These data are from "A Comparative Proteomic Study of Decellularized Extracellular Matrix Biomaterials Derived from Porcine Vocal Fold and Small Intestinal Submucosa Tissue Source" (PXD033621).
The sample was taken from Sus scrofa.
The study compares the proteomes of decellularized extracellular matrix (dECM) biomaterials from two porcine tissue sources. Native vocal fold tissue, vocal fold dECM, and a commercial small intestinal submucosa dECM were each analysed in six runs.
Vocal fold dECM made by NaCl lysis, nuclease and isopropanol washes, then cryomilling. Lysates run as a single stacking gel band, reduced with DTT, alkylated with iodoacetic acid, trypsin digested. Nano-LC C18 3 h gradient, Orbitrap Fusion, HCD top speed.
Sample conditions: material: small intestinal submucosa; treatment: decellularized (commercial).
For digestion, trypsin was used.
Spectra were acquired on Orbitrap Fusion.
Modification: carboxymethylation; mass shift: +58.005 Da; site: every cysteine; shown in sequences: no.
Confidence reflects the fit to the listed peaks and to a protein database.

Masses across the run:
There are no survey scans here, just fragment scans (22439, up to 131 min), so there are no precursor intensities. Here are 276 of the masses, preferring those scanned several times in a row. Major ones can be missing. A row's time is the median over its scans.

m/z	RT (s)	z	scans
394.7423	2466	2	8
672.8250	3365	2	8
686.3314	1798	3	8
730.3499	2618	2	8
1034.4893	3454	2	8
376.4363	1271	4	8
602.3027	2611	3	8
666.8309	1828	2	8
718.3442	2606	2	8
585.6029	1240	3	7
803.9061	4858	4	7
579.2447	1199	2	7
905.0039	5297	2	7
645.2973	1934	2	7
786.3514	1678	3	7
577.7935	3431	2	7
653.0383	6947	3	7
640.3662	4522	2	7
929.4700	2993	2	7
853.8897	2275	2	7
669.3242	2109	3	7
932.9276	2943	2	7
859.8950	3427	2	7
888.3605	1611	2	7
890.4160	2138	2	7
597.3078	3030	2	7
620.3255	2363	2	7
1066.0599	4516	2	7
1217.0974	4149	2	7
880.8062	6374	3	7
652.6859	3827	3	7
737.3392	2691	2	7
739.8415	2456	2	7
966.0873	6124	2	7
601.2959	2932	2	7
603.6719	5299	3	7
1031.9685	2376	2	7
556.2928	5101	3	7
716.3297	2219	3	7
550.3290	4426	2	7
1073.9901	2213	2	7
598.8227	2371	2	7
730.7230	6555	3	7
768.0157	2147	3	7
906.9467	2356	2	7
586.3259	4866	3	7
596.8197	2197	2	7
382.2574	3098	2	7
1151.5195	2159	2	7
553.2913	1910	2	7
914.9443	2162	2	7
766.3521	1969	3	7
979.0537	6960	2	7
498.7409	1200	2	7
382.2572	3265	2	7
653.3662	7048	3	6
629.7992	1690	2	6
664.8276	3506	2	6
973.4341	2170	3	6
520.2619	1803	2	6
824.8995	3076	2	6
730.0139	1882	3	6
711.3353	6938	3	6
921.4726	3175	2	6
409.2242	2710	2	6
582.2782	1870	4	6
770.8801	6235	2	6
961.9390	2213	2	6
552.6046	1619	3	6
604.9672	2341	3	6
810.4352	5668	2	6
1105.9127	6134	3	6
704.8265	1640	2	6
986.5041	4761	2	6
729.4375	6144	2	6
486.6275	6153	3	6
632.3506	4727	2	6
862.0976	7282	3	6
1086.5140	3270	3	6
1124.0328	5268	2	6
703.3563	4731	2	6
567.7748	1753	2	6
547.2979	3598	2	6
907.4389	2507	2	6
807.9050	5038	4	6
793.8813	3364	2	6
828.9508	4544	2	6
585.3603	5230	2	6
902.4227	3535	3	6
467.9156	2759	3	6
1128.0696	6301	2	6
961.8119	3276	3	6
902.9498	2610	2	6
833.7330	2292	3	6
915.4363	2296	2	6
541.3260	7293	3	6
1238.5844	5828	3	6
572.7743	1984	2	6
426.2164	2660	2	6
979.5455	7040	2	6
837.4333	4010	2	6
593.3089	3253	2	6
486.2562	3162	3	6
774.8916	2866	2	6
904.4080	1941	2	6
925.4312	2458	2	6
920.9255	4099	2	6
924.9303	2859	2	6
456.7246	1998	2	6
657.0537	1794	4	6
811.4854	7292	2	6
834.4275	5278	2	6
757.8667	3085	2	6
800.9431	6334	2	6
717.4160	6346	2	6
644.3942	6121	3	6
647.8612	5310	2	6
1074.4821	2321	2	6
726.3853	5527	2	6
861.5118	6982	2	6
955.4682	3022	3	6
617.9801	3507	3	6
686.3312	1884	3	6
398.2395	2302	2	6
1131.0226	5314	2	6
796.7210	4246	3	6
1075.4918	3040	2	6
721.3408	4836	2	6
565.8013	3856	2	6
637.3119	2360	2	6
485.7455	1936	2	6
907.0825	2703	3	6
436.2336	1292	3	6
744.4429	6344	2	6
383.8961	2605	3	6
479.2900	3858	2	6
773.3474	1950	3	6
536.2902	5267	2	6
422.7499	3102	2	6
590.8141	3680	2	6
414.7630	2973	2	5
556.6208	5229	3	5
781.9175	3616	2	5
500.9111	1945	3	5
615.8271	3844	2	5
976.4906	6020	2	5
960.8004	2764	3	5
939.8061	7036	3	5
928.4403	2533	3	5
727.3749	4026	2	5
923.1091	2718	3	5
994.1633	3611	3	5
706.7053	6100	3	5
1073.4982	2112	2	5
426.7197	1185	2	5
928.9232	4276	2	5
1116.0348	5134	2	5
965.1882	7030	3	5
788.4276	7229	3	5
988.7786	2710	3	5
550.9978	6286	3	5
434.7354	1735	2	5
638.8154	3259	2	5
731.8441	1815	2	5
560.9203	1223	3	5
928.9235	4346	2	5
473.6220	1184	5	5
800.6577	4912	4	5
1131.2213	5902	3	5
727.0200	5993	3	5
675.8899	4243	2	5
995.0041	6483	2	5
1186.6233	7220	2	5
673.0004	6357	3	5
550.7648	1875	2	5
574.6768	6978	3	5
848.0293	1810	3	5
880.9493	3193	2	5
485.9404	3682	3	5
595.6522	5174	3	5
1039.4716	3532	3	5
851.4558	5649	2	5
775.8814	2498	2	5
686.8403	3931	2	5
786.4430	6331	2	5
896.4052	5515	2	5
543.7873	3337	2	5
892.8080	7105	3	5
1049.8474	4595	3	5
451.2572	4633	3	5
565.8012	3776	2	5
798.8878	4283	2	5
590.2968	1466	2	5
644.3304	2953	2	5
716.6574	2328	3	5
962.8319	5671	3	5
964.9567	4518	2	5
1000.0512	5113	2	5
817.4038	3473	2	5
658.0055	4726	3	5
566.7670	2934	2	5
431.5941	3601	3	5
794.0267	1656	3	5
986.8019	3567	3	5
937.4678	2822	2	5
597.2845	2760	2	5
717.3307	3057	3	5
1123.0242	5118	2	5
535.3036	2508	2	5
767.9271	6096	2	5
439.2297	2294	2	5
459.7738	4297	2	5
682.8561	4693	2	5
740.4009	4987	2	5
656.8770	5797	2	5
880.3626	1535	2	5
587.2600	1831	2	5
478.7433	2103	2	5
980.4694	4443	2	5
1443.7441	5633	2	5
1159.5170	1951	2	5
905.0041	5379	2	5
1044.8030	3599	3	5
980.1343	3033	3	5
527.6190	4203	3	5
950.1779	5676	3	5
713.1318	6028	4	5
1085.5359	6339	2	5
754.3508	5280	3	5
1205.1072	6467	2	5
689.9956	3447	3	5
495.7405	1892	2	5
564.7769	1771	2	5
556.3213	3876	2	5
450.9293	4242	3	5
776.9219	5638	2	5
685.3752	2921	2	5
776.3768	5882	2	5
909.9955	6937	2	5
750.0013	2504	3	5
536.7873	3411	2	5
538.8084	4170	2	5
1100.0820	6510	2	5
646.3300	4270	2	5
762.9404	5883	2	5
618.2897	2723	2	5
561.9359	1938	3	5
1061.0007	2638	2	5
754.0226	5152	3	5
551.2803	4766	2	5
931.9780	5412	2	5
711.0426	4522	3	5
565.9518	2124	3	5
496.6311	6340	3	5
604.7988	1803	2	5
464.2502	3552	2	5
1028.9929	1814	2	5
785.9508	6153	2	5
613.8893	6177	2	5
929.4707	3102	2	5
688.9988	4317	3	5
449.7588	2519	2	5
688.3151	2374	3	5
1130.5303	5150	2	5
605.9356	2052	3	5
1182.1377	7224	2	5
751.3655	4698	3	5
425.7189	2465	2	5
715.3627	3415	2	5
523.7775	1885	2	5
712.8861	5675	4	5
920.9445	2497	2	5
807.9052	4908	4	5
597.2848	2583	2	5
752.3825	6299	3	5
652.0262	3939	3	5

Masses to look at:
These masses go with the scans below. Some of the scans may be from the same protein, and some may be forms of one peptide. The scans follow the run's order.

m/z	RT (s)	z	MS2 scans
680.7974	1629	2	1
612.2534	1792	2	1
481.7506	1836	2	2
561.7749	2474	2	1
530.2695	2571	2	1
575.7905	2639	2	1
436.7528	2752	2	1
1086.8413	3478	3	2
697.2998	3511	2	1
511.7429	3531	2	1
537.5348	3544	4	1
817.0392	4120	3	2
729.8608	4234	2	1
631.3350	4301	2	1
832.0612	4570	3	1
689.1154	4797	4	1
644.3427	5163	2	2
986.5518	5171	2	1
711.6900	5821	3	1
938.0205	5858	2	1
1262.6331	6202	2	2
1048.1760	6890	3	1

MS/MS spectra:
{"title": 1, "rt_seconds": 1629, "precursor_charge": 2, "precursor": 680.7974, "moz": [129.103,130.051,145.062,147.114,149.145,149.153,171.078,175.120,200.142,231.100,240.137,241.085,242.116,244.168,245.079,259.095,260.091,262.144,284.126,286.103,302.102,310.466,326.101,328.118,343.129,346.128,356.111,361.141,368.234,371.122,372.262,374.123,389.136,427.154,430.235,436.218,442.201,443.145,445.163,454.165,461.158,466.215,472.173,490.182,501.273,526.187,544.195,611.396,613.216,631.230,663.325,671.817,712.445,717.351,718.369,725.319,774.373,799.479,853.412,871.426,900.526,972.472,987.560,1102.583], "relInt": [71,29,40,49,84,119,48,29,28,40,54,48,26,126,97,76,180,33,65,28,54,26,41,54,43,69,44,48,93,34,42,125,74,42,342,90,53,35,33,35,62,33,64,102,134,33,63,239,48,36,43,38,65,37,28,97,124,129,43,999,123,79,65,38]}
Peaks accounted for: 147.114 = y1 | 262.144 = y2 | 430.235 = y4 | 501.273 = y5 | 717.351 = y7 | 774.373 = y8 | 871.426 = y9 | 436.218 = y9^2 | 972.472 = y10 | 145.062 = b2 | 260.091 = b3 | 389.136 = b4 | 490.182 = b5 | 129.103 = y1-H2O | 853.412 = y9-H2O | 371.122 = b4-H2O | 472.173 = b5-H2O | 361.141 = a4 | 231.100 = int ET | 240.137 = int APA | 242.116 = int PGS | 245.079 = int DE | 284.126 = int PAD | 302.102 = int GDE | 328.118 = int DET-H2O | 346.128 = int DET | 442.201 = int PGSEA
First choice: SGDETPGSEAPADK
Est. probability: 99%
Not ruled out: none
Protein: Heterogeneous nuclear ribonucleoprotein U-like protein 2 (A0A4X1VK55)

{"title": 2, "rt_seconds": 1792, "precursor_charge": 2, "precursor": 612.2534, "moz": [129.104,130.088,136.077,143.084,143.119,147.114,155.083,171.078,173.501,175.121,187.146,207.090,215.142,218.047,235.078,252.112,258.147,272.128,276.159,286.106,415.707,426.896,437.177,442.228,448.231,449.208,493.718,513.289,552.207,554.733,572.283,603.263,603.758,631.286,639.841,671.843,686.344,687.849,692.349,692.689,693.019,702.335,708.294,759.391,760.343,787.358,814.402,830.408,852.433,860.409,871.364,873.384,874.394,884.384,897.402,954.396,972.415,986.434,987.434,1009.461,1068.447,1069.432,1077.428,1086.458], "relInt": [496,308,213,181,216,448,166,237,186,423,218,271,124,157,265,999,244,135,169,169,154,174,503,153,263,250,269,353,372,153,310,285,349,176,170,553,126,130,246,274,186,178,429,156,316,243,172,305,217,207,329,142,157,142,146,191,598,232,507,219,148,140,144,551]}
Peaks accounted for: 147.114 = y1 | 276.159 = y2 | 437.177 = y3 | 552.207 = y4 | 708.294 = y6 | 871.364 = y7 | 972.415 = y8 | 1086.458 = y9 | 252.112 = b2 | 787.358 = b7 | 1077.428 = b9 | 129.104 = y1-H2O | 130.088 = y1-NH3 | 258.147 = y2-H2O | 954.396 = y8-H2O | 1068.447 = y9-H2O | 1069.432 = y9-NH3 | 603.263 = parent-H2O^2 | 603.758 = parent-NH3^2 | 272.128 = int GVD | 136.077 = immonium Y
First choice: HNTYGVDCEK
Est. probability: 99%
Not ruled out: none
Protein: Laminin subunit gamma-1 (LAMC1, A0A8D0REQ7)

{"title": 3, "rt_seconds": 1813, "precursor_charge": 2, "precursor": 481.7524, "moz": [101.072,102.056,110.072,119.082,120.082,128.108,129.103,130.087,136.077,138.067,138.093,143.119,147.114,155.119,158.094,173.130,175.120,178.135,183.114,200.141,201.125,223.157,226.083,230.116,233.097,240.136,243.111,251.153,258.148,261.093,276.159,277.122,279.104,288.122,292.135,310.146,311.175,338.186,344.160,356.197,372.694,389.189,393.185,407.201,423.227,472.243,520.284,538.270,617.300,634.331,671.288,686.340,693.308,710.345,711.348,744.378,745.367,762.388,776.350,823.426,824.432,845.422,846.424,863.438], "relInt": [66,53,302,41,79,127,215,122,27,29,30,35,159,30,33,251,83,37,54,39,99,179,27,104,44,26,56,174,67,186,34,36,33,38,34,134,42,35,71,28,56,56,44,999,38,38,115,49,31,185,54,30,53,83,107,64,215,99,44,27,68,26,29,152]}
Peaks accounted for: 147.114 = y1 | 310.146 = y2 | 407.201 = y3 | 520.284 = y4 | 634.331 = y5 | 762.388 = y6 | 863.438 = y7 | 201.125 = b2 | 129.103 = y1-H2O | 130.087 = y1-NH3 | 292.135 = y2-H2O | 389.189 = y3-H2O | 617.300 = y5-NH3 | 745.367 = y6-NH3 | 845.422 = y7-H2O | 183.114 = b2-H2O | 311.175 = b3-H2O | 173.130 = a2 | 230.116 = int TQ | 233.097 = int PM(diox)-CO | 243.111 = int QN | 261.093 = int PM(diox) | 344.160 = int TQN | 356.197 = int QNL | 101.072 = immonium Q
First choice: VTQNLPM(diox)K
Est. probability: 90%
Not ruled out: none
Protein: Heterogeneous nuclear ribonucleoprotein U-like protein 2 (A0A4X1VK55)

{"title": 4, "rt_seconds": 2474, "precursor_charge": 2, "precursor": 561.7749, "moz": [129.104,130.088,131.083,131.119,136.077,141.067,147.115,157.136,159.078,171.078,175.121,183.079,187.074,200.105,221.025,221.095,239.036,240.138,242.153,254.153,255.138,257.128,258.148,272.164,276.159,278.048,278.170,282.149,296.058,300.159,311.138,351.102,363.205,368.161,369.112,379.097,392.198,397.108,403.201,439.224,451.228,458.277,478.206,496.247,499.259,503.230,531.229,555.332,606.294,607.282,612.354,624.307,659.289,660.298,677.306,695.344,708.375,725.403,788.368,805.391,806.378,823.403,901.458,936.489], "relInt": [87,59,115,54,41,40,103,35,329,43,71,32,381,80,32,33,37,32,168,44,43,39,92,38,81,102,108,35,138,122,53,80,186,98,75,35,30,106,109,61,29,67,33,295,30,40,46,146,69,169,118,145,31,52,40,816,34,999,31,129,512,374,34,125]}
Peaks accounted for: 147.115 = y1 | 276.159 = y2 | 439.224 = y3 | 496.247 = y4 | 624.307 = y5 | 695.344 = y6 | 823.403 = y7 | 936.489 = y8 | 187.074 = b2 | 300.159 = b3 | 499.259 = b5 | 129.104 = y1-H2O | 130.088 = y1-NH3 | 258.148 = y2-H2O | 606.294 = y5-H2O | 607.282 = y5-NH3 | 805.391 = y7-H2O | 806.378 = y7-NH3 | 403.201 = y7-H2O^2 | 282.149 = b3-H2O | 159.078 = a2 | 272.164 = a3 | 200.105 = int QA | 221.095 = int GY | 242.153 = int LQ | 257.128 = int AQG | 136.077 = immonium Y
First choice: DALQAQGYEK
Est. probability: 99%
Not ruled out: none
Protein: Complement factor B (CFB, Q03710)

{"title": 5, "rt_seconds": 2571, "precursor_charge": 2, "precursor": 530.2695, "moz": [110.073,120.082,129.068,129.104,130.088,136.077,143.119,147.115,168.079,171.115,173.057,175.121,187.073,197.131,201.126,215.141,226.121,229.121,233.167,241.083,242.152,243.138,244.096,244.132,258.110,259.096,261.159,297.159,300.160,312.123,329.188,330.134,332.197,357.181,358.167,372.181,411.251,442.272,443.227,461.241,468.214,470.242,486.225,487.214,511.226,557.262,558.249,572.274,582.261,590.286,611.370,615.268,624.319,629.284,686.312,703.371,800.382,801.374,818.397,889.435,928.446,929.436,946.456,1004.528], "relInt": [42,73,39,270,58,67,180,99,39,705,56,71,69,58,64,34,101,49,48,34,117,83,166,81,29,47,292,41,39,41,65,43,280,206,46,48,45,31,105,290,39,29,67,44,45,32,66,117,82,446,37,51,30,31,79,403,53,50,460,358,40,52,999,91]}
Peaks accounted for: 147.115 = y1 | 261.159 = y2 | 332.197 = y3 | 461.241 = y4 | 590.286 = y5 | 703.371 = y6 | 818.397 = y7 | 889.435 = y8 | 946.456 = y9 | 171.115 = b2 | 242.152 = b3 | 357.181 = b4 | 129.104 = y1-H2O | 130.088 = y1-NH3 | 244.132 = y2-NH3 | 443.227 = y4-H2O | 572.274 = y5-H2O | 800.382 = y7-H2O | 801.374 = y7-NH3 | 928.446 = y9-H2O | 929.436 = y9-NH3 | 143.119 = a2 | 329.188 = a4 | 129.068 = int GA | 187.073 = int AD | 201.126 = int DL-CO | 215.141 = int LE-CO | 229.121 = int DL | 241.083 = int EE-H2O | 243.138 = int LE | 244.096 = int GAD | 259.096 = int EE | 300.160 = int ADL | 312.123 = int EEA-H2O | 330.134 = int EEA | 358.167 = int DLE | 372.181 = int LEE
First choice: LGADLEEANK
Est. probability: 99%
Not ruled out: none
Protein: Lamin-B2 (A0A8D1BXB3)

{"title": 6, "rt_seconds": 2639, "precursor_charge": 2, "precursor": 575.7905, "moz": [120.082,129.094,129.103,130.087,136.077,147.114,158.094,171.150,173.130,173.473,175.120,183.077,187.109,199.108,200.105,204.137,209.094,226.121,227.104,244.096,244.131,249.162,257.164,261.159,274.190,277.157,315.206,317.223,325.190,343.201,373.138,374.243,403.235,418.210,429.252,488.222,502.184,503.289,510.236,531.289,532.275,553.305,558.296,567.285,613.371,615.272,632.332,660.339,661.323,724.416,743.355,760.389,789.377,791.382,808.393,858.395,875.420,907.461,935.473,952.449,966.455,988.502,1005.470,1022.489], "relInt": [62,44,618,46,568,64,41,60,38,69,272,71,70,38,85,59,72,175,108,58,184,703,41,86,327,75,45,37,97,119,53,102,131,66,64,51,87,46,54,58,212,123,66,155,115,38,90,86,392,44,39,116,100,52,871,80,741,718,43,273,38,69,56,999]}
Peaks accounted for: 175.120 = y1 | 274.190 = y2 | 403.235 = y3 | 532.275 = y4 | 661.323 = y5 | 808.393 = y6 | 907.461 = y7 | 1022.489 = y8 | 244.131 = b2 | 343.201 = b3 | 158.094 = y1-NH3 | 257.164 = y2-NH3 | 1005.470 = y8-NH3 | 226.121 = b2-H2O | 227.104 = b2-NH3 | 325.190 = b3-H2O | 315.206 = a3 | 567.285 = parent-NH3^2 | 120.082 = immonium F
First choice: KDVFEEEVR
Est. probability: 99%
Not ruled out: none
Protein: Lamin-B2 (A0A8D1BXB3)

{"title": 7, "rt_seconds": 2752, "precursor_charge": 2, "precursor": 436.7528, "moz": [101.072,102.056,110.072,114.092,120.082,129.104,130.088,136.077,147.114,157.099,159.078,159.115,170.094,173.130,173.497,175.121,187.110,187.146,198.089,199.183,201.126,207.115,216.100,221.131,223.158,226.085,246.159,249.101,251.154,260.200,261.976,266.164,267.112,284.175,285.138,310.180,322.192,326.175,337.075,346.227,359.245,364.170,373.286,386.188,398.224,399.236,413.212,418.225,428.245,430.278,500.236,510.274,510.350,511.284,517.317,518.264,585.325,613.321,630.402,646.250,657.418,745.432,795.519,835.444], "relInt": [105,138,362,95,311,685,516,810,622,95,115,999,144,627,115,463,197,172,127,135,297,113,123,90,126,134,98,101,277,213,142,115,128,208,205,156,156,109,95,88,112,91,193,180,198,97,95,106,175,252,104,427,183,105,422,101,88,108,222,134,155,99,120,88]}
Peaks accounted for: 147.114 = y1 | 260.200 = y2 | 373.286 = y3 | 510.350 = y4 | 657.418 = y5 | 216.100 = b3 | 500.236 = b5 | 613.321 = b6 | 129.104 = y1-H2O | 130.088 = y1-NH3 | 399.236 = y7-H2O^2 | 198.089 = b3-H2O | 585.325 = a6 | 428.245 = parent-NH3^2 | 386.188 = int TFH | 398.224 = int FHL | 110.072 = immonium H | 120.082 = immonium F
First choice: GGTFHLLK
Est. probability: 98%
Not ruled out: none
Protein: Complement factor B (CFB, Q03710)

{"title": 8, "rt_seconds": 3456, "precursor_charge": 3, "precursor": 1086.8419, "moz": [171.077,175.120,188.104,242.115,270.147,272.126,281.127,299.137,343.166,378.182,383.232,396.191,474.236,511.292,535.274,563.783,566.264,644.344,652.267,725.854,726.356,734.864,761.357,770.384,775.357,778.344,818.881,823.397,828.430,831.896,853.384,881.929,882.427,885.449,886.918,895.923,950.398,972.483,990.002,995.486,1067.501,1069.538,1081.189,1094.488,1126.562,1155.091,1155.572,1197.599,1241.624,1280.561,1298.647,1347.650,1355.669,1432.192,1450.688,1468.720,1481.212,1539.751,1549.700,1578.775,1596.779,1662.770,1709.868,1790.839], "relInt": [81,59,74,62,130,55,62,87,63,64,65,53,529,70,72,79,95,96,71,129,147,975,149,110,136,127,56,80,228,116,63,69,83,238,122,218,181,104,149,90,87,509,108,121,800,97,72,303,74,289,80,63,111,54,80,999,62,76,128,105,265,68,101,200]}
Peaks accounted for: none made
First choice: no confident match

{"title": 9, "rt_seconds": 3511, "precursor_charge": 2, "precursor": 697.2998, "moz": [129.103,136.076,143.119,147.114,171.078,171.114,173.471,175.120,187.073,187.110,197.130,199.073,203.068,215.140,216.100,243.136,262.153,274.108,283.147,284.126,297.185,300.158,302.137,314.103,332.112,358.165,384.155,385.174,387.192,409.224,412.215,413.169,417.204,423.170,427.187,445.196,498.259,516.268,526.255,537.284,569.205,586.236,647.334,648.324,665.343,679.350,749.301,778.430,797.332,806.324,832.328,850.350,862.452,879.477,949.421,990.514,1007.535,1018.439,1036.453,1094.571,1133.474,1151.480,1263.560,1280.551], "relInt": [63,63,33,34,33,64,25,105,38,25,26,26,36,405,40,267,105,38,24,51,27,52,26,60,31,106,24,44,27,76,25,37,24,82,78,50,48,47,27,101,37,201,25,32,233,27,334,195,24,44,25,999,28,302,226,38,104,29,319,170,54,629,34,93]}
Peaks accounted for: 175.120 = y1 | 262.153 = y2 | 423.170 = y3 | 586.236 = y4 | 749.301 = y5 | 850.350 = y6 | 949.421 = y7 | 1036.453 = y8 | 1151.480 = y9 | 243.136 = b2 | 358.165 = b3 | 445.196 = b4 | 569.205 = y4-NH3 | 1018.439 = y8-H2O | 1133.474 = y9-H2O | 427.187 = b4-H2O | 526.255 = b5-H2O | 215.140 = a2 | 417.204 = a4 | 187.110 = int SV | 203.068 = int DS | 284.126 = int DSV-H2O | 302.137 = int DSV | 314.103 = int EDS-H2O | 332.112 = int EDS | 136.076 = immonium Y
First choice: LEDSVTYYCSR
Est. probability: 99%
Not ruled out: none
Protein: Complement factor B (CFB, Q03710)
Probably mixed in: LGESQTLQQFSR (2+), giving 171.114 = b2 | 300.158 = b3 | 387.192 = b4 | 409.224 = y3 | 537.284 = y4 | 665.343 = y5 | 778.430 = y6 | 879.477 = y7 | 1007.535 = y8 | 1094.571 = y9

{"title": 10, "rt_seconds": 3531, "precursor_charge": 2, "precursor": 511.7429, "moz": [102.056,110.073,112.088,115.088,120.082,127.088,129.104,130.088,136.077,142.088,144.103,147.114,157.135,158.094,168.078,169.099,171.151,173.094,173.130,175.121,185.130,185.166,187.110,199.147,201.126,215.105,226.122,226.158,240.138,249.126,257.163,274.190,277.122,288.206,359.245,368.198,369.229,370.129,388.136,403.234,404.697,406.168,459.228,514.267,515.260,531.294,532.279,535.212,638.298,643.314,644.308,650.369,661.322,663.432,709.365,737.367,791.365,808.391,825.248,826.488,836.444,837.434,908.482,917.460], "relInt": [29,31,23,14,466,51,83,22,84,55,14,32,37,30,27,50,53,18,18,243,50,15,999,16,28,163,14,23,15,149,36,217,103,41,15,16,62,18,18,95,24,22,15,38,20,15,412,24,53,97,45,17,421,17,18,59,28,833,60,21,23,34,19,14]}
Relative to scan 6, the neutral mass is about 128.10 Da lighter. Recurring here: scan 6's y1, y2, y3, y4, y5 and y6. Shifted by that mass: that scan's b3 to 215.105 (b2 here).
Peaks accounted for: 175.121 = y1 | 274.190 = y2 | 403.234 = y3 | 532.279 = y4 | 661.322 = y5 | 808.391 = y6 | 404.697 = y6^2 | 215.105 = b2 | 158.094 = y1-NH3 | 257.163 = y2-NH3 | 514.267 = y4-H2O | 643.314 = y5-H2O | 791.365 = y6-NH3 | 187.110 = a2 | 249.126 = int FE-CO | 277.122 = int FE | 406.168 = int FEE | 535.212 = int FEEE | 102.056 = immonium E | 112.088 = immonium R-NH3 | 120.082 = immonium F
First choice: DVFEEEVR
Est. probability: 99%
Not ruled out: none
Protein: Lamin-B2 (A0A8D1BXB3)

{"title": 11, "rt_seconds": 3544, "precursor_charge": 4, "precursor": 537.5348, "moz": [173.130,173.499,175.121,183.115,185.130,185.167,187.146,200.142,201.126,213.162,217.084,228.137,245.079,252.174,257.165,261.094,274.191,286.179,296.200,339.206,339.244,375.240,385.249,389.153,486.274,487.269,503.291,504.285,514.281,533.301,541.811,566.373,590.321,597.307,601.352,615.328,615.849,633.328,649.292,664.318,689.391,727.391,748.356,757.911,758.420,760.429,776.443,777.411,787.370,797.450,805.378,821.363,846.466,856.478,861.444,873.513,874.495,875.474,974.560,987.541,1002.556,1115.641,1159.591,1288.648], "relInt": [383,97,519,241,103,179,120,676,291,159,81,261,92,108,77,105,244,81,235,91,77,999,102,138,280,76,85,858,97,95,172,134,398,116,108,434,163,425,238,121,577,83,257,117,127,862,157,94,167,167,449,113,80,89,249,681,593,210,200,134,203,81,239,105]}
Peaks accounted for: 175.121 = y1 | 274.191 = y2 | 375.240 = y3 | 504.285 = y4 | 633.328 = y5 | 748.356 = y6 | 805.378 = y7 | 228.137 = b2 | 566.373 = b5 | 541.811 = b9^2 | 757.911 = b13^2 | 257.165 = y2-NH3 | 486.274 = y4-H2O | 787.370 = y7-H2O | 339.206 = b3-NH3 | 533.301 = b9-NH3^2 | 200.142 = a2 | 173.130 = int TV-CO | 183.115 = int TV-H2O | 201.126 = int TV | 217.084 = int DE-CO | 245.079 = int DE | 261.094 = int P(ox)M(ox) | 339.244 = int LKP | 389.153 = int P(ox)M(ox)Q | 727.391 = int PIKP(ox)M(ox)Q
First choice: NLKPIKP(ox)M(ox)QFLGDEETVR
Est. probability: 70%
Not ruled out: something else, 30%
Protein: Phosphoglycerate mutase (PGAM1, A0A8D0Z3F2), if the peptide is right

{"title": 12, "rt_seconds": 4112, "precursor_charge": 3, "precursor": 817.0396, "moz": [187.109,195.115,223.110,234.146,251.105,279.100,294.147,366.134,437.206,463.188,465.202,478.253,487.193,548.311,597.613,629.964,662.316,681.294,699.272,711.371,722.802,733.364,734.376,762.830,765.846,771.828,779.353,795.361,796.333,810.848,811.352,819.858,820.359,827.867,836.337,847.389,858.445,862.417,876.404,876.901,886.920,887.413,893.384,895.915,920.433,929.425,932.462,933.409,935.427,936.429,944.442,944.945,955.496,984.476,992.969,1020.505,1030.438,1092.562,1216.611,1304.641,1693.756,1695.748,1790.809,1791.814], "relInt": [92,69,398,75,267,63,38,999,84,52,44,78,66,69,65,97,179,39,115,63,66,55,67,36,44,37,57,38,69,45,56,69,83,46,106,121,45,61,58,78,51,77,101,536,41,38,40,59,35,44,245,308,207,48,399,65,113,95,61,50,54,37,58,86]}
Peaks accounted for: 234.146 = y2 | 548.311 = y5 | 711.371 = y6 | 858.445 = y7 | 955.496 = y8 | 478.253 = y8^2 | 1092.562 = y9 | 1304.641 = y11 | 1693.756 = y14 | 847.389 = y14^2 | 1790.809 = y15 | 895.915 = y15^2 | 944.442 = y16^2 | 992.969 = y17^2 | 251.105 = b2 | 366.134 = b3 | 465.202 = b4 | 223.110 = a2 | 437.206 = a4 | 195.115 = int PP | 279.100 = int YD | 487.193 = int PP(ox)M(ox)E | 681.294 = int PPPP(ox)M(ox)E | 699.272 = int PP(ox)M(ox)EPD | 944.945 = y16^2 iso1 | 1791.814 = y15 iso1
First choice: SYDVPPPP(ox)M(ox)EPDHPFYSNISK
Est. probability: 70%
Not ruled out: something else, 30%
Protein: Phosphoglycerate mutase (PGAM1, A0A8D0Z3F2), if the peptide is right

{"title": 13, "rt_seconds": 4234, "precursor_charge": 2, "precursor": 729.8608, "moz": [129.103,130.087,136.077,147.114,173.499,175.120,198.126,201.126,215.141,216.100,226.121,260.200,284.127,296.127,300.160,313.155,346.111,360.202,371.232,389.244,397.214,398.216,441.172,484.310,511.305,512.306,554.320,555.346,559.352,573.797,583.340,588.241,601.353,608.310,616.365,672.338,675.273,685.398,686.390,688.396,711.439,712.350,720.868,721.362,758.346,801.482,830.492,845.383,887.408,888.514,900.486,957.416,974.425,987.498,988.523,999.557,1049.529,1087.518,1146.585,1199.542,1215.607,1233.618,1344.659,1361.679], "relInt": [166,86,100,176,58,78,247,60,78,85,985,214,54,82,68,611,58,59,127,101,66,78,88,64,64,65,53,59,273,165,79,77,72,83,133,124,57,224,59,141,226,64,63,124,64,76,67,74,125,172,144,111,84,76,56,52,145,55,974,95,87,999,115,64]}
Peaks accounted for: 147.114 = y1 | 260.200 = y2 | 389.244 = y3 | 559.352 = y5 | 688.396 = y6 | 801.482 = y7 | 888.514 = y8 | 1049.529 = y9 | 1146.585 = y10 | 573.797 = y10^2 | 1233.618 = y11 | 1361.679 = y12 | 226.121 = b2 | 313.155 = b3 | 957.416 = b9 | 1199.542 = b11 | 129.103 = y1-H2O | 130.087 = y1-NH3 | 371.232 = y3-H2O | 1215.607 = y11-H2O | 608.310 = y11-H2O^2 | 1344.659 = y12-NH3 | 672.338 = y12-H2O^2 | 296.127 = b3-NH3 | 198.126 = a2 | 720.868 = parent-H2O^2 | 721.362 = parent-NH3^2 | 201.126 = int SL | 216.100 = int QS | 300.160 = int LEG | 346.111 = int SPC | 588.241 = int PCSLE
First choice: PQSPCSLEGIEIK
Est. probability: 99%
Not ruled out: none
Protein: Complement factor B (CFB, Q03710)

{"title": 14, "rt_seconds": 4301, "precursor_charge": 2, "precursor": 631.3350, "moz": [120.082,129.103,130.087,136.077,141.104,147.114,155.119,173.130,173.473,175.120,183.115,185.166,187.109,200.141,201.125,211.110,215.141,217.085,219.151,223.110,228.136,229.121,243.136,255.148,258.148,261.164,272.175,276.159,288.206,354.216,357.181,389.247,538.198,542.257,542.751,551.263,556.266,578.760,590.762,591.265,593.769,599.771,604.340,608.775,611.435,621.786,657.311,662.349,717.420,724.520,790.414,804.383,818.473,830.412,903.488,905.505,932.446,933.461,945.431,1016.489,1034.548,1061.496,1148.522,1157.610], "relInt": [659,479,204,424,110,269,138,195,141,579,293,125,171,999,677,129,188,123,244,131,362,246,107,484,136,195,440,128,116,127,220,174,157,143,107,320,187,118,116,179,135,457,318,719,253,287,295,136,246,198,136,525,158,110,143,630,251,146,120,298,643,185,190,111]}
Peaks accounted for: 147.114 = y1 | 276.159 = y2 | 389.247 = y3 | 604.340 = y5 | 717.420 = y6 | 818.473 = y7 | 905.505 = y8 | 1034.548 = y9 | 228.136 = b2 | 357.181 = b3 | 129.103 = y1-H2O | 130.087 = y1-NH3 | 258.148 = y2-H2O | 211.110 = b2-NH3 | 200.141 = a2
First choice: NLESTLSQIEK
Est. probability: 99%
Not ruled out: none
Protein: Rho-associated protein kinase (A0A8D0Q6W6)

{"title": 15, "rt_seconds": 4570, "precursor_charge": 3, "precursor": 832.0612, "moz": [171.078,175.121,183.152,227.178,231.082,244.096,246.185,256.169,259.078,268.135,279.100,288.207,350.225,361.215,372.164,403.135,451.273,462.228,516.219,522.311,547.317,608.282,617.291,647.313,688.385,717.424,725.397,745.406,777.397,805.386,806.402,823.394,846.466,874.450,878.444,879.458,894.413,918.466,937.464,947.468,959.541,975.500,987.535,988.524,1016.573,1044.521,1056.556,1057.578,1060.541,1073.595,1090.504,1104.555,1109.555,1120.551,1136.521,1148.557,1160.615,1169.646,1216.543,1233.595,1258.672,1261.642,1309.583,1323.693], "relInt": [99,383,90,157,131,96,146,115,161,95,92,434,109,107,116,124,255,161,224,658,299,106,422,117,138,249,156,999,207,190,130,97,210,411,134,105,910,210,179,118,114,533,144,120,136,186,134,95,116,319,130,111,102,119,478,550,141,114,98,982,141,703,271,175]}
Peaks accounted for: 175.121 = y1 | 288.207 = y2 | 688.385 = y6 | 745.406 = y7 | 975.500 = y9 | 1136.521 = y10 | 617.291 = y11^2 | 937.464 = y16^2 | 1044.521 = y18^2 | 279.100 = b2 | 777.397 = b6 | 874.450 = b7 | 987.535 = b8 | 1148.557 = b9 | 1261.642 = b10 | 1216.543 = y11-NH3 | 608.282 = y11-H2O^2 | 959.541 = a8 | 231.082 = int PC-CO | 244.096 = int DQ | 259.078 = int PC | 372.164 = int PIC
First choice: YDQTIRPICLPCTEGSNQALR
Est. probability: 99%
Not ruled out: none
Protein: Complement factor B (CFB, Q03710)

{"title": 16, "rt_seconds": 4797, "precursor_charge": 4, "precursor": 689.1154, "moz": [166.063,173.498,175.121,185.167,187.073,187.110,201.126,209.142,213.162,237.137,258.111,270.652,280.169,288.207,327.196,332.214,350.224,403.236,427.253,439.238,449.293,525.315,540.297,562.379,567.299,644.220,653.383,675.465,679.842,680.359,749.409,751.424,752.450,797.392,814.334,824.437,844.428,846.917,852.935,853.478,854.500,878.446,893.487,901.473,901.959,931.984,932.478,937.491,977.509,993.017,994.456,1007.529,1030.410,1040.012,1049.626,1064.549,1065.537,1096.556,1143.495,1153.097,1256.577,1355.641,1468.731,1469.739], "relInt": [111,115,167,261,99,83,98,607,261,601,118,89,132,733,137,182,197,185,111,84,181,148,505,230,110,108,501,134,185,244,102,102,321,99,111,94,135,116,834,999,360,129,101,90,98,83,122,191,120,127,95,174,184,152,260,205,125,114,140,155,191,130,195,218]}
Peaks accounted for: 175.121 = y1 | 288.207 = y2 | 403.236 = y3 | 540.297 = y4 | 270.652 = y4^2 | 653.383 = y5 | 327.196 = y5^2 | 752.450 = y6 | 427.253 = y7^2 | 1049.626 = y9 | 525.315 = y9^2 | 846.917 = y15^2 | 931.984 = y17^2 | 1040.012 = y19^2 | 1096.556 = y20^2 | 1153.097 = y21^2 | 237.137 = b2 | 350.224 = b3 | 449.293 = b4 | 562.379 = b5 | 675.465 = b6 | 852.935 = b16^2 | 332.214 = b3-H2O | 844.428 = b16-NH3^2 | 993.017 = b19-NH3^2 | 209.142 = a2 | 185.167 = int VI-CO | 201.126 = int VT | 213.162 = int VI | 932.478 = y17^2 iso1
First choice: HVIVLLTDGLH(ox)NM(ox)GGDPVTVIHDIR
Est. probability: 70%
Not ruled out: something else, 30%
Protein: Complement factor B (CFB, Q03710), if the peptide is right

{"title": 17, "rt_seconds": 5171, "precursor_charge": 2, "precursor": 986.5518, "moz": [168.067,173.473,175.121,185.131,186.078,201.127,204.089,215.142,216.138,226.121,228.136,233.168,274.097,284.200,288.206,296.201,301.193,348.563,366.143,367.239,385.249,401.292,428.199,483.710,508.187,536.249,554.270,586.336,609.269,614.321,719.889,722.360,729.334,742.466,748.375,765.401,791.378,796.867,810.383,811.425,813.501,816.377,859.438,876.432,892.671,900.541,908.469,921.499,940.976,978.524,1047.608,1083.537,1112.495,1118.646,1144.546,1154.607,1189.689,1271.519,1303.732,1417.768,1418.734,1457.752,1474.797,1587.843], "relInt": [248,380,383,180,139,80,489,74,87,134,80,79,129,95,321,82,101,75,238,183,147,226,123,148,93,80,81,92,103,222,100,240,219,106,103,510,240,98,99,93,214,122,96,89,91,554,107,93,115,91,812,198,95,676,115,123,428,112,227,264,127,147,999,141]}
Peaks accounted for: 175.121 = y1 | 288.206 = y2 | 401.292 = y3 | 742.466 = y6 | 813.501 = y7 | 900.541 = y8 | 1047.608 = y9 | 1118.646 = y10 | 1189.689 = y11 | 1303.732 = y12 | 1417.768 = y13 | 1474.797 = y14 | 185.131 = b2 | 284.200 = b3 | 385.249 = b4 | 586.336 = y11-H2O^2 | 1457.752 = y14-NH3 | 367.239 = b4-H2O | 201.127 = int VT | 215.142 = int TL | 228.136 = int QV
First choice: ALVTLGNNAAFSANQVIIR
Est. probability: 99%
Not ruled out: none
Protein: Armadillo repeat containing 10 (ARMC10, A0A4X1VD05)

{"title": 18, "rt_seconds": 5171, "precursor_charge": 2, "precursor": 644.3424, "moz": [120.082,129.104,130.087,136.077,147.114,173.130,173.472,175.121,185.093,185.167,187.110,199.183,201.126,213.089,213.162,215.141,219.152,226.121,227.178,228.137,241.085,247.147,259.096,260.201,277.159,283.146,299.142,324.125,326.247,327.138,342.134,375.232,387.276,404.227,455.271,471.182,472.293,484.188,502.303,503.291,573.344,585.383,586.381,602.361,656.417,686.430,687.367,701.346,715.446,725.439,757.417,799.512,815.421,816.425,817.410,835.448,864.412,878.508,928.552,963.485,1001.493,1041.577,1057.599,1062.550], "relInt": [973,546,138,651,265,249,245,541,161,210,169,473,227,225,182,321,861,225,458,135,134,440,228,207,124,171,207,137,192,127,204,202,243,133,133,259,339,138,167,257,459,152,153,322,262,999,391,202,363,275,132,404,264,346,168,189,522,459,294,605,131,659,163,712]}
Peaks accounted for: 175.121 = y1 | 387.276 = y3 | 502.303 = y4 | 573.344 = y5 | 686.430 = y6 | 799.512 = y7 | 928.552 = y8 | 1057.599 = y9 | 213.089 = b2-H2O | 342.134 = b3-H2O | 471.182 = b4-H2O
First choice: ETEEILADVLR
Est. probability: 99%
Not ruled out: none
Protein: Eukaryotic translation initiation factor 6 (EIF6, A0A8D0PGD1)

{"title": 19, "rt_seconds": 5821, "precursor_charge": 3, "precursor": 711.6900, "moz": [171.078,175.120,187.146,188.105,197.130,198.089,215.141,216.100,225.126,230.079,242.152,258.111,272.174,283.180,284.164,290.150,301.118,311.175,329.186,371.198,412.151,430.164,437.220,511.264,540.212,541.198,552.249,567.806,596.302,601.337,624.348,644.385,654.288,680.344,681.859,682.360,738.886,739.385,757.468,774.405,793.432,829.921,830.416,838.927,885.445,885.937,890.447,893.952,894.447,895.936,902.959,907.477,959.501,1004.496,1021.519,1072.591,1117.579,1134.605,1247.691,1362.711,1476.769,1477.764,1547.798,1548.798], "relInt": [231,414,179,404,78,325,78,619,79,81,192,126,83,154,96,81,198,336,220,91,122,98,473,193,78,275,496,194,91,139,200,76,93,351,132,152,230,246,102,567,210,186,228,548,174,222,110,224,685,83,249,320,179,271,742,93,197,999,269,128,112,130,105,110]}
Peaks accounted for: 175.120 = y1 | 290.150 = y2 | 437.220 = y3 | 552.249 = y4 | 680.344 = y5 | 793.432 = y6 | 907.477 = y7 | 1021.519 = y8 | 511.264 = y8^2 | 1134.605 = y9 | 567.806 = y9^2 | 1247.691 = y10 | 624.348 = y10^2 | 1362.711 = y11 | 681.859 = y11^2 | 1476.769 = y12 | 738.886 = y12^2 | 1547.798 = y13 | 774.405 = y13^2 | 838.927 = y14^2 | 902.959 = y15^2 | 959.501 = y16^2 | 216.100 = b2 | 329.186 = b3 | 890.447 = y7-NH3 | 1004.496 = y8-NH3 | 1117.579 = y9-NH3 | 829.921 = y14-H2O^2 | 830.416 = y14-NH3^2 | 893.952 = y15-H2O^2 | 894.447 = y15-NH3^2 | 198.089 = b2-H2O | 311.175 = b3-H2O | 188.105 = a2 | 187.146 = int TL-CO | 197.130 = int TL-H2O | 215.141 = int TL | 230.079 = int ND | 242.152 = int LQ | 258.111 = int QE | 301.118 = int AND | 371.198 = int LQE | 430.164 = int EAND | 682.360 = y11^2 iso1 | 739.385 = y12^2 iso1 | 1477.764 = y12 iso1 | 1548.798 = y13 iso1
First choice: NTLQEANDILNNLKDFDR
Est. probability: 99%
Not ruled out: none
Protein: Laminin subunit gamma-1 (LAMC1, A0A8D0REQ7)

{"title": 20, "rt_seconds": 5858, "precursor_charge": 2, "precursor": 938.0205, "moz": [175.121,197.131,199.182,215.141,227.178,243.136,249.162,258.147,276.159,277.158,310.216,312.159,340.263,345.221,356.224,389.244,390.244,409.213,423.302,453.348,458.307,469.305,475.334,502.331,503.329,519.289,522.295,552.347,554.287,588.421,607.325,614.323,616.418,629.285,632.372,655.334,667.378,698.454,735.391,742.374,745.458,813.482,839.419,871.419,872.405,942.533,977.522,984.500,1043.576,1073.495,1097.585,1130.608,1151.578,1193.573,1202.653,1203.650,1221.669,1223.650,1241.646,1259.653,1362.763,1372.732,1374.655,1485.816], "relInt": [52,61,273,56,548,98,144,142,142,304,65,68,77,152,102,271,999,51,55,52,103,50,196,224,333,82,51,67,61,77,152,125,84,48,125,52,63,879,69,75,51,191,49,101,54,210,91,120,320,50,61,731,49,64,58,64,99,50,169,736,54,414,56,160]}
Peaks accounted for: 276.159 = y2 | 389.244 = y3 | 502.331 = y4 | 698.454 = y6 | 813.482 = y7 | 942.533 = y8 | 1043.576 = y9 | 522.295 = y9^2 | 1130.608 = y10 | 1259.653 = y11 | 1372.732 = y12 | 1485.816 = y13 | 227.178 = b2 | 390.244 = b3 | 503.329 = b4 | 616.418 = b5 | 745.458 = b6 | 258.147 = y2-H2O | 1241.646 = y11-H2O | 199.182 = a2 | 475.334 = a4 | 588.421 = a5 | 197.131 = int PV | 215.141 = int LE-CO | 243.136 = int LE | 249.162 = int LY-CO | 277.158 = int LY | 310.216 = int PVI | 312.159 = int DPV | 356.224 = int LLE | 423.302 = int PVII | 519.289 = int YLLE | 552.347 = int PVIIE
First choice: LLYLLESTEDPVIIEK
Est. probability: 99%
Not ruled out: none
Protein: Armadillo repeat containing 10 (ARMC10, A0A4X1VD05)

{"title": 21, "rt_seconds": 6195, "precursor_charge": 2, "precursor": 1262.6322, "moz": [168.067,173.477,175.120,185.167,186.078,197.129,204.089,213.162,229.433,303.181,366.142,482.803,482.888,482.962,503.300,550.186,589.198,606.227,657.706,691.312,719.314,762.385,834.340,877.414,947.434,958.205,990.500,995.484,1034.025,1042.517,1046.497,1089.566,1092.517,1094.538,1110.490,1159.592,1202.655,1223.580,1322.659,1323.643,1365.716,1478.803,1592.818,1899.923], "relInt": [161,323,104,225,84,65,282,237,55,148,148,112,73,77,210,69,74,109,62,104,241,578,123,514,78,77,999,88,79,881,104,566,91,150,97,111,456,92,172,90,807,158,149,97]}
Peaks accounted for: 175.120 = y1 | 303.181 = y3 | 503.300 = y5 | 762.385 = y8 | 877.414 = y9 | 990.500 = y10 | 1089.566 = y11 | 1202.655 = y12 | 1365.716 = y13 | 1478.803 = y14 | 1899.923 = y18 | 1042.517 = y20^2 | 213.162 = b2 | 1046.497 = b10 | 1159.592 = b11 | 1322.659 = b12 | 185.167 = a2 | 606.227 = int PSGSM(diox)N
First choice: IVLDPSGSM(diox)NIYLVLDGSDSIGAR
Est. probability: 85%
Not ruled out: something else, 15%
Protein: Complement factor B (CFB, Q03710)

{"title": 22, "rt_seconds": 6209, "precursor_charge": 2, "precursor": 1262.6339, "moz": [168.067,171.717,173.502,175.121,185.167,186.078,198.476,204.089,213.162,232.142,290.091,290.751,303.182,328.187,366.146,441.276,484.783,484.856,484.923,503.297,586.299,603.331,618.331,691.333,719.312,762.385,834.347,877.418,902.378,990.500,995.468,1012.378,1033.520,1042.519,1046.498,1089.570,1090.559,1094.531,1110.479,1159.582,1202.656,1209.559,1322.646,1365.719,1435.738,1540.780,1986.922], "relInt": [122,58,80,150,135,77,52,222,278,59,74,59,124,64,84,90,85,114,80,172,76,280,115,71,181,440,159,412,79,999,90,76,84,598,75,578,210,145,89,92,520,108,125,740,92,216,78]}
Same precursor as scan 21 and at about the same time. Recurring here: that scan's y5, y8, y9, y10, y11, y12, y13 and y20^2.
Peaks accounted for: 175.121 = y1 | 303.182 = y3 | 503.297 = y5 | 618.331 = y6 | 762.385 = y8 | 877.418 = y9 | 990.500 = y10 | 1089.570 = y11 | 1202.656 = y12 | 1365.719 = y13 | 1042.519 = y20^2 | 213.162 = b2 | 441.276 = b4 | 1046.498 = b10 | 1159.582 = b11 | 1322.646 = b12 | 1435.738 = b13 | 1033.520 = y20-H2O^2 | 185.167 = a2
First choice: IVLDPSGSM(diox)NIYLVLDGSDSIGAR
Est. probability: 85%
Not ruled out: something else, 15%
Protein: Complement factor B (CFB, Q03710)

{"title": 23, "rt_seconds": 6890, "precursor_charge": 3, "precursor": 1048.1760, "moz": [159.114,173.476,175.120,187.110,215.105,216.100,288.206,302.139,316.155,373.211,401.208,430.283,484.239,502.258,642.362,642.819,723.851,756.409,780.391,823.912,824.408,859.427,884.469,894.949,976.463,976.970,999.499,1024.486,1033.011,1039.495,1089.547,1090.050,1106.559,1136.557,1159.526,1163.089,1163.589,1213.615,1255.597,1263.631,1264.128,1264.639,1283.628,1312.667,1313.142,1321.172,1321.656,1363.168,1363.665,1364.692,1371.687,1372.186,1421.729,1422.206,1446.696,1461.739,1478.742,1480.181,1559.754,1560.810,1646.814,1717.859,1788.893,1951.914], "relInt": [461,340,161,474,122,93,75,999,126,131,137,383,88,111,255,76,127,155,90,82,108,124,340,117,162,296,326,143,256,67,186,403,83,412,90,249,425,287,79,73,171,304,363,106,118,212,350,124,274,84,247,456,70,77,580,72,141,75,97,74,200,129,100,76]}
Peaks accounted for: 175.120 = y1 | 288.206 = y2 | 430.283 = y4 | 642.362 = y6 | 756.409 = y7 | 884.469 = y8 | 999.499 = y9 | 1136.557 = y10 | 1283.628 = y11 | 1446.696 = y12 | 723.851 = y12^2 | 780.391 = y13^2 | 1646.814 = y14 | 823.912 = y14^2 | 1717.859 = y15 | 859.427 = y15^2 | 1788.893 = y16 | 894.949 = y16^2 | 1951.914 = y17 | 976.463 = y17^2 | 1033.011 = y18^2 | 1089.547 = y19^2 | 1163.089 = y20^2 | 1213.615 = y21^2 | 1264.128 = y22^2 | 1321.172 = y23^2 | 1371.687 = y24^2 | 187.110 = b2 | 302.139 = b3 | 401.208 = b4 | 502.258 = b5 | 1024.486 = y18-NH3^2 | 1363.168 = y24-NH3^2 | 484.239 = b5-H2O | 1478.742 = b14-H2O | 159.114 = a2 | 373.211 = a4 | 215.105 = int VD | 216.100 = int TN | 316.155 = int DVT | 824.408 = y14^2 iso1 | 976.970 = y17^2 iso1 | 1090.050 = y19^2 iso1 | 1163.589 = y20^2 iso1 | 1264.639 = y22^2 iso1 | 1363.665 = y24-NH3^2 iso1 | 1372.186 = y24^2 iso1
First choice: SVDVTNTTFLLM(diox)AASIYFHDQNPDAALR
Est. probability: 90%
Not ruled out: none
Protein: Coatomer subunit epsilon (A0A8D1ND74)

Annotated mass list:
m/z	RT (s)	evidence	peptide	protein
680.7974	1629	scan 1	SGDETPGSEAPADK	Heterogeneous nuclear ribonucleoprotein U-like protein 2 (A0A4X1VK55)
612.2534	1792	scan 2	HNTYGVDCEK	LAMC1
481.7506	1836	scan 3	VTQNLPM(diox)K	Heterogeneous nuclear ribonucleoprotein U-like protein 2 (A0A4X1VK55)
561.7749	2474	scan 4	DALQAQGYEK	CFB
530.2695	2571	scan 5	LGADLEEANK	Lamin-B2 (A0A8D1BXB3)
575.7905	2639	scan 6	KDVFEEEVR	Lamin-B2 (A0A8D1BXB3)
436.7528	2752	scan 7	GGTFHLLK	CFB
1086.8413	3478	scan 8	unassigned	-
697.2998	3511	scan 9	LEDSVTYYCSR	CFB
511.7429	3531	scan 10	DVFEEEVR	Lamin-B2 (A0A8D1BXB3)
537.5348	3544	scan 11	NLKPIKP(ox)M(ox)QFLGDEETVR (uncertain)	PGAM1, if the peptide is right
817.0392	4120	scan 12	SYDVPPPP(ox)M(ox)EPDHPFYSNISK (uncertain)	PGAM1, if the peptide is right
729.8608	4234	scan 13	PQSPCSLEGIEIK	CFB
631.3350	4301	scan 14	NLESTLSQIEK	Rho-associated protein kinase (A0A8D0Q6W6)
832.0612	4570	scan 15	YDQTIRPICLPCTEGSNQALR	CFB
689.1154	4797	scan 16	HVIVLLTDGLH(ox)NM(ox)GGDPVTVIHDIR (uncertain)	CFB, if the peptide is right
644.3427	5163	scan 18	ETEEILADVLR	EIF6
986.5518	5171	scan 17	ALVTLGNNAAFSANQVIIR	ARMC10
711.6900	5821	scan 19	NTLQEANDILNNLKDFDR	LAMC1
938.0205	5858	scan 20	LLYLLESTEDPVIIEK	ARMC10
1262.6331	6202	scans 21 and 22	IVLDPSGSM(diox)NIYLVLDGSDSIGAR	CFB
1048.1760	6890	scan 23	SVDVTNTTFLLM(diox)AASIYFHDQNPDAALR	Coatomer subunit epsilon (A0A8D1ND74)

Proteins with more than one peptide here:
- Scans 1 and 3: 2 peptides of Heterogeneous nuclear ribonucleoprotein U-like protein 2 (A0A4X1VK55). These scans cover residues 143-156 and 280-287 of its 789 residues.
- Scans 2 and 19: 2 peptides of Laminin subunit gamma-1 (LAMC1, A0A8D0REQ7). These scans cover residues 308-317 and 1357-1374 of its 1608 residues.
- Scans 4, 7, 9, 13, 15, 21 and 22: 6 peptides of Complement factor B (CFB, Q03710). These scans cover residues 33-53, 183-193, 261-284, 588-608 and 663-672 of its 765 residues. Scan 16 may belong here too.
- Scans 5, 6 and 10: 3 peptides of Lamin-B2 (A0A8D1BXB3). These scans cover residues 130-139 and 229-237 of its 742 residues.
- Scans 17 and 20: 2 peptides of Armadillo repeat containing 10 (ARMC10, A0A4X1VD05). These scans cover residues 66-100 of its 375 residues.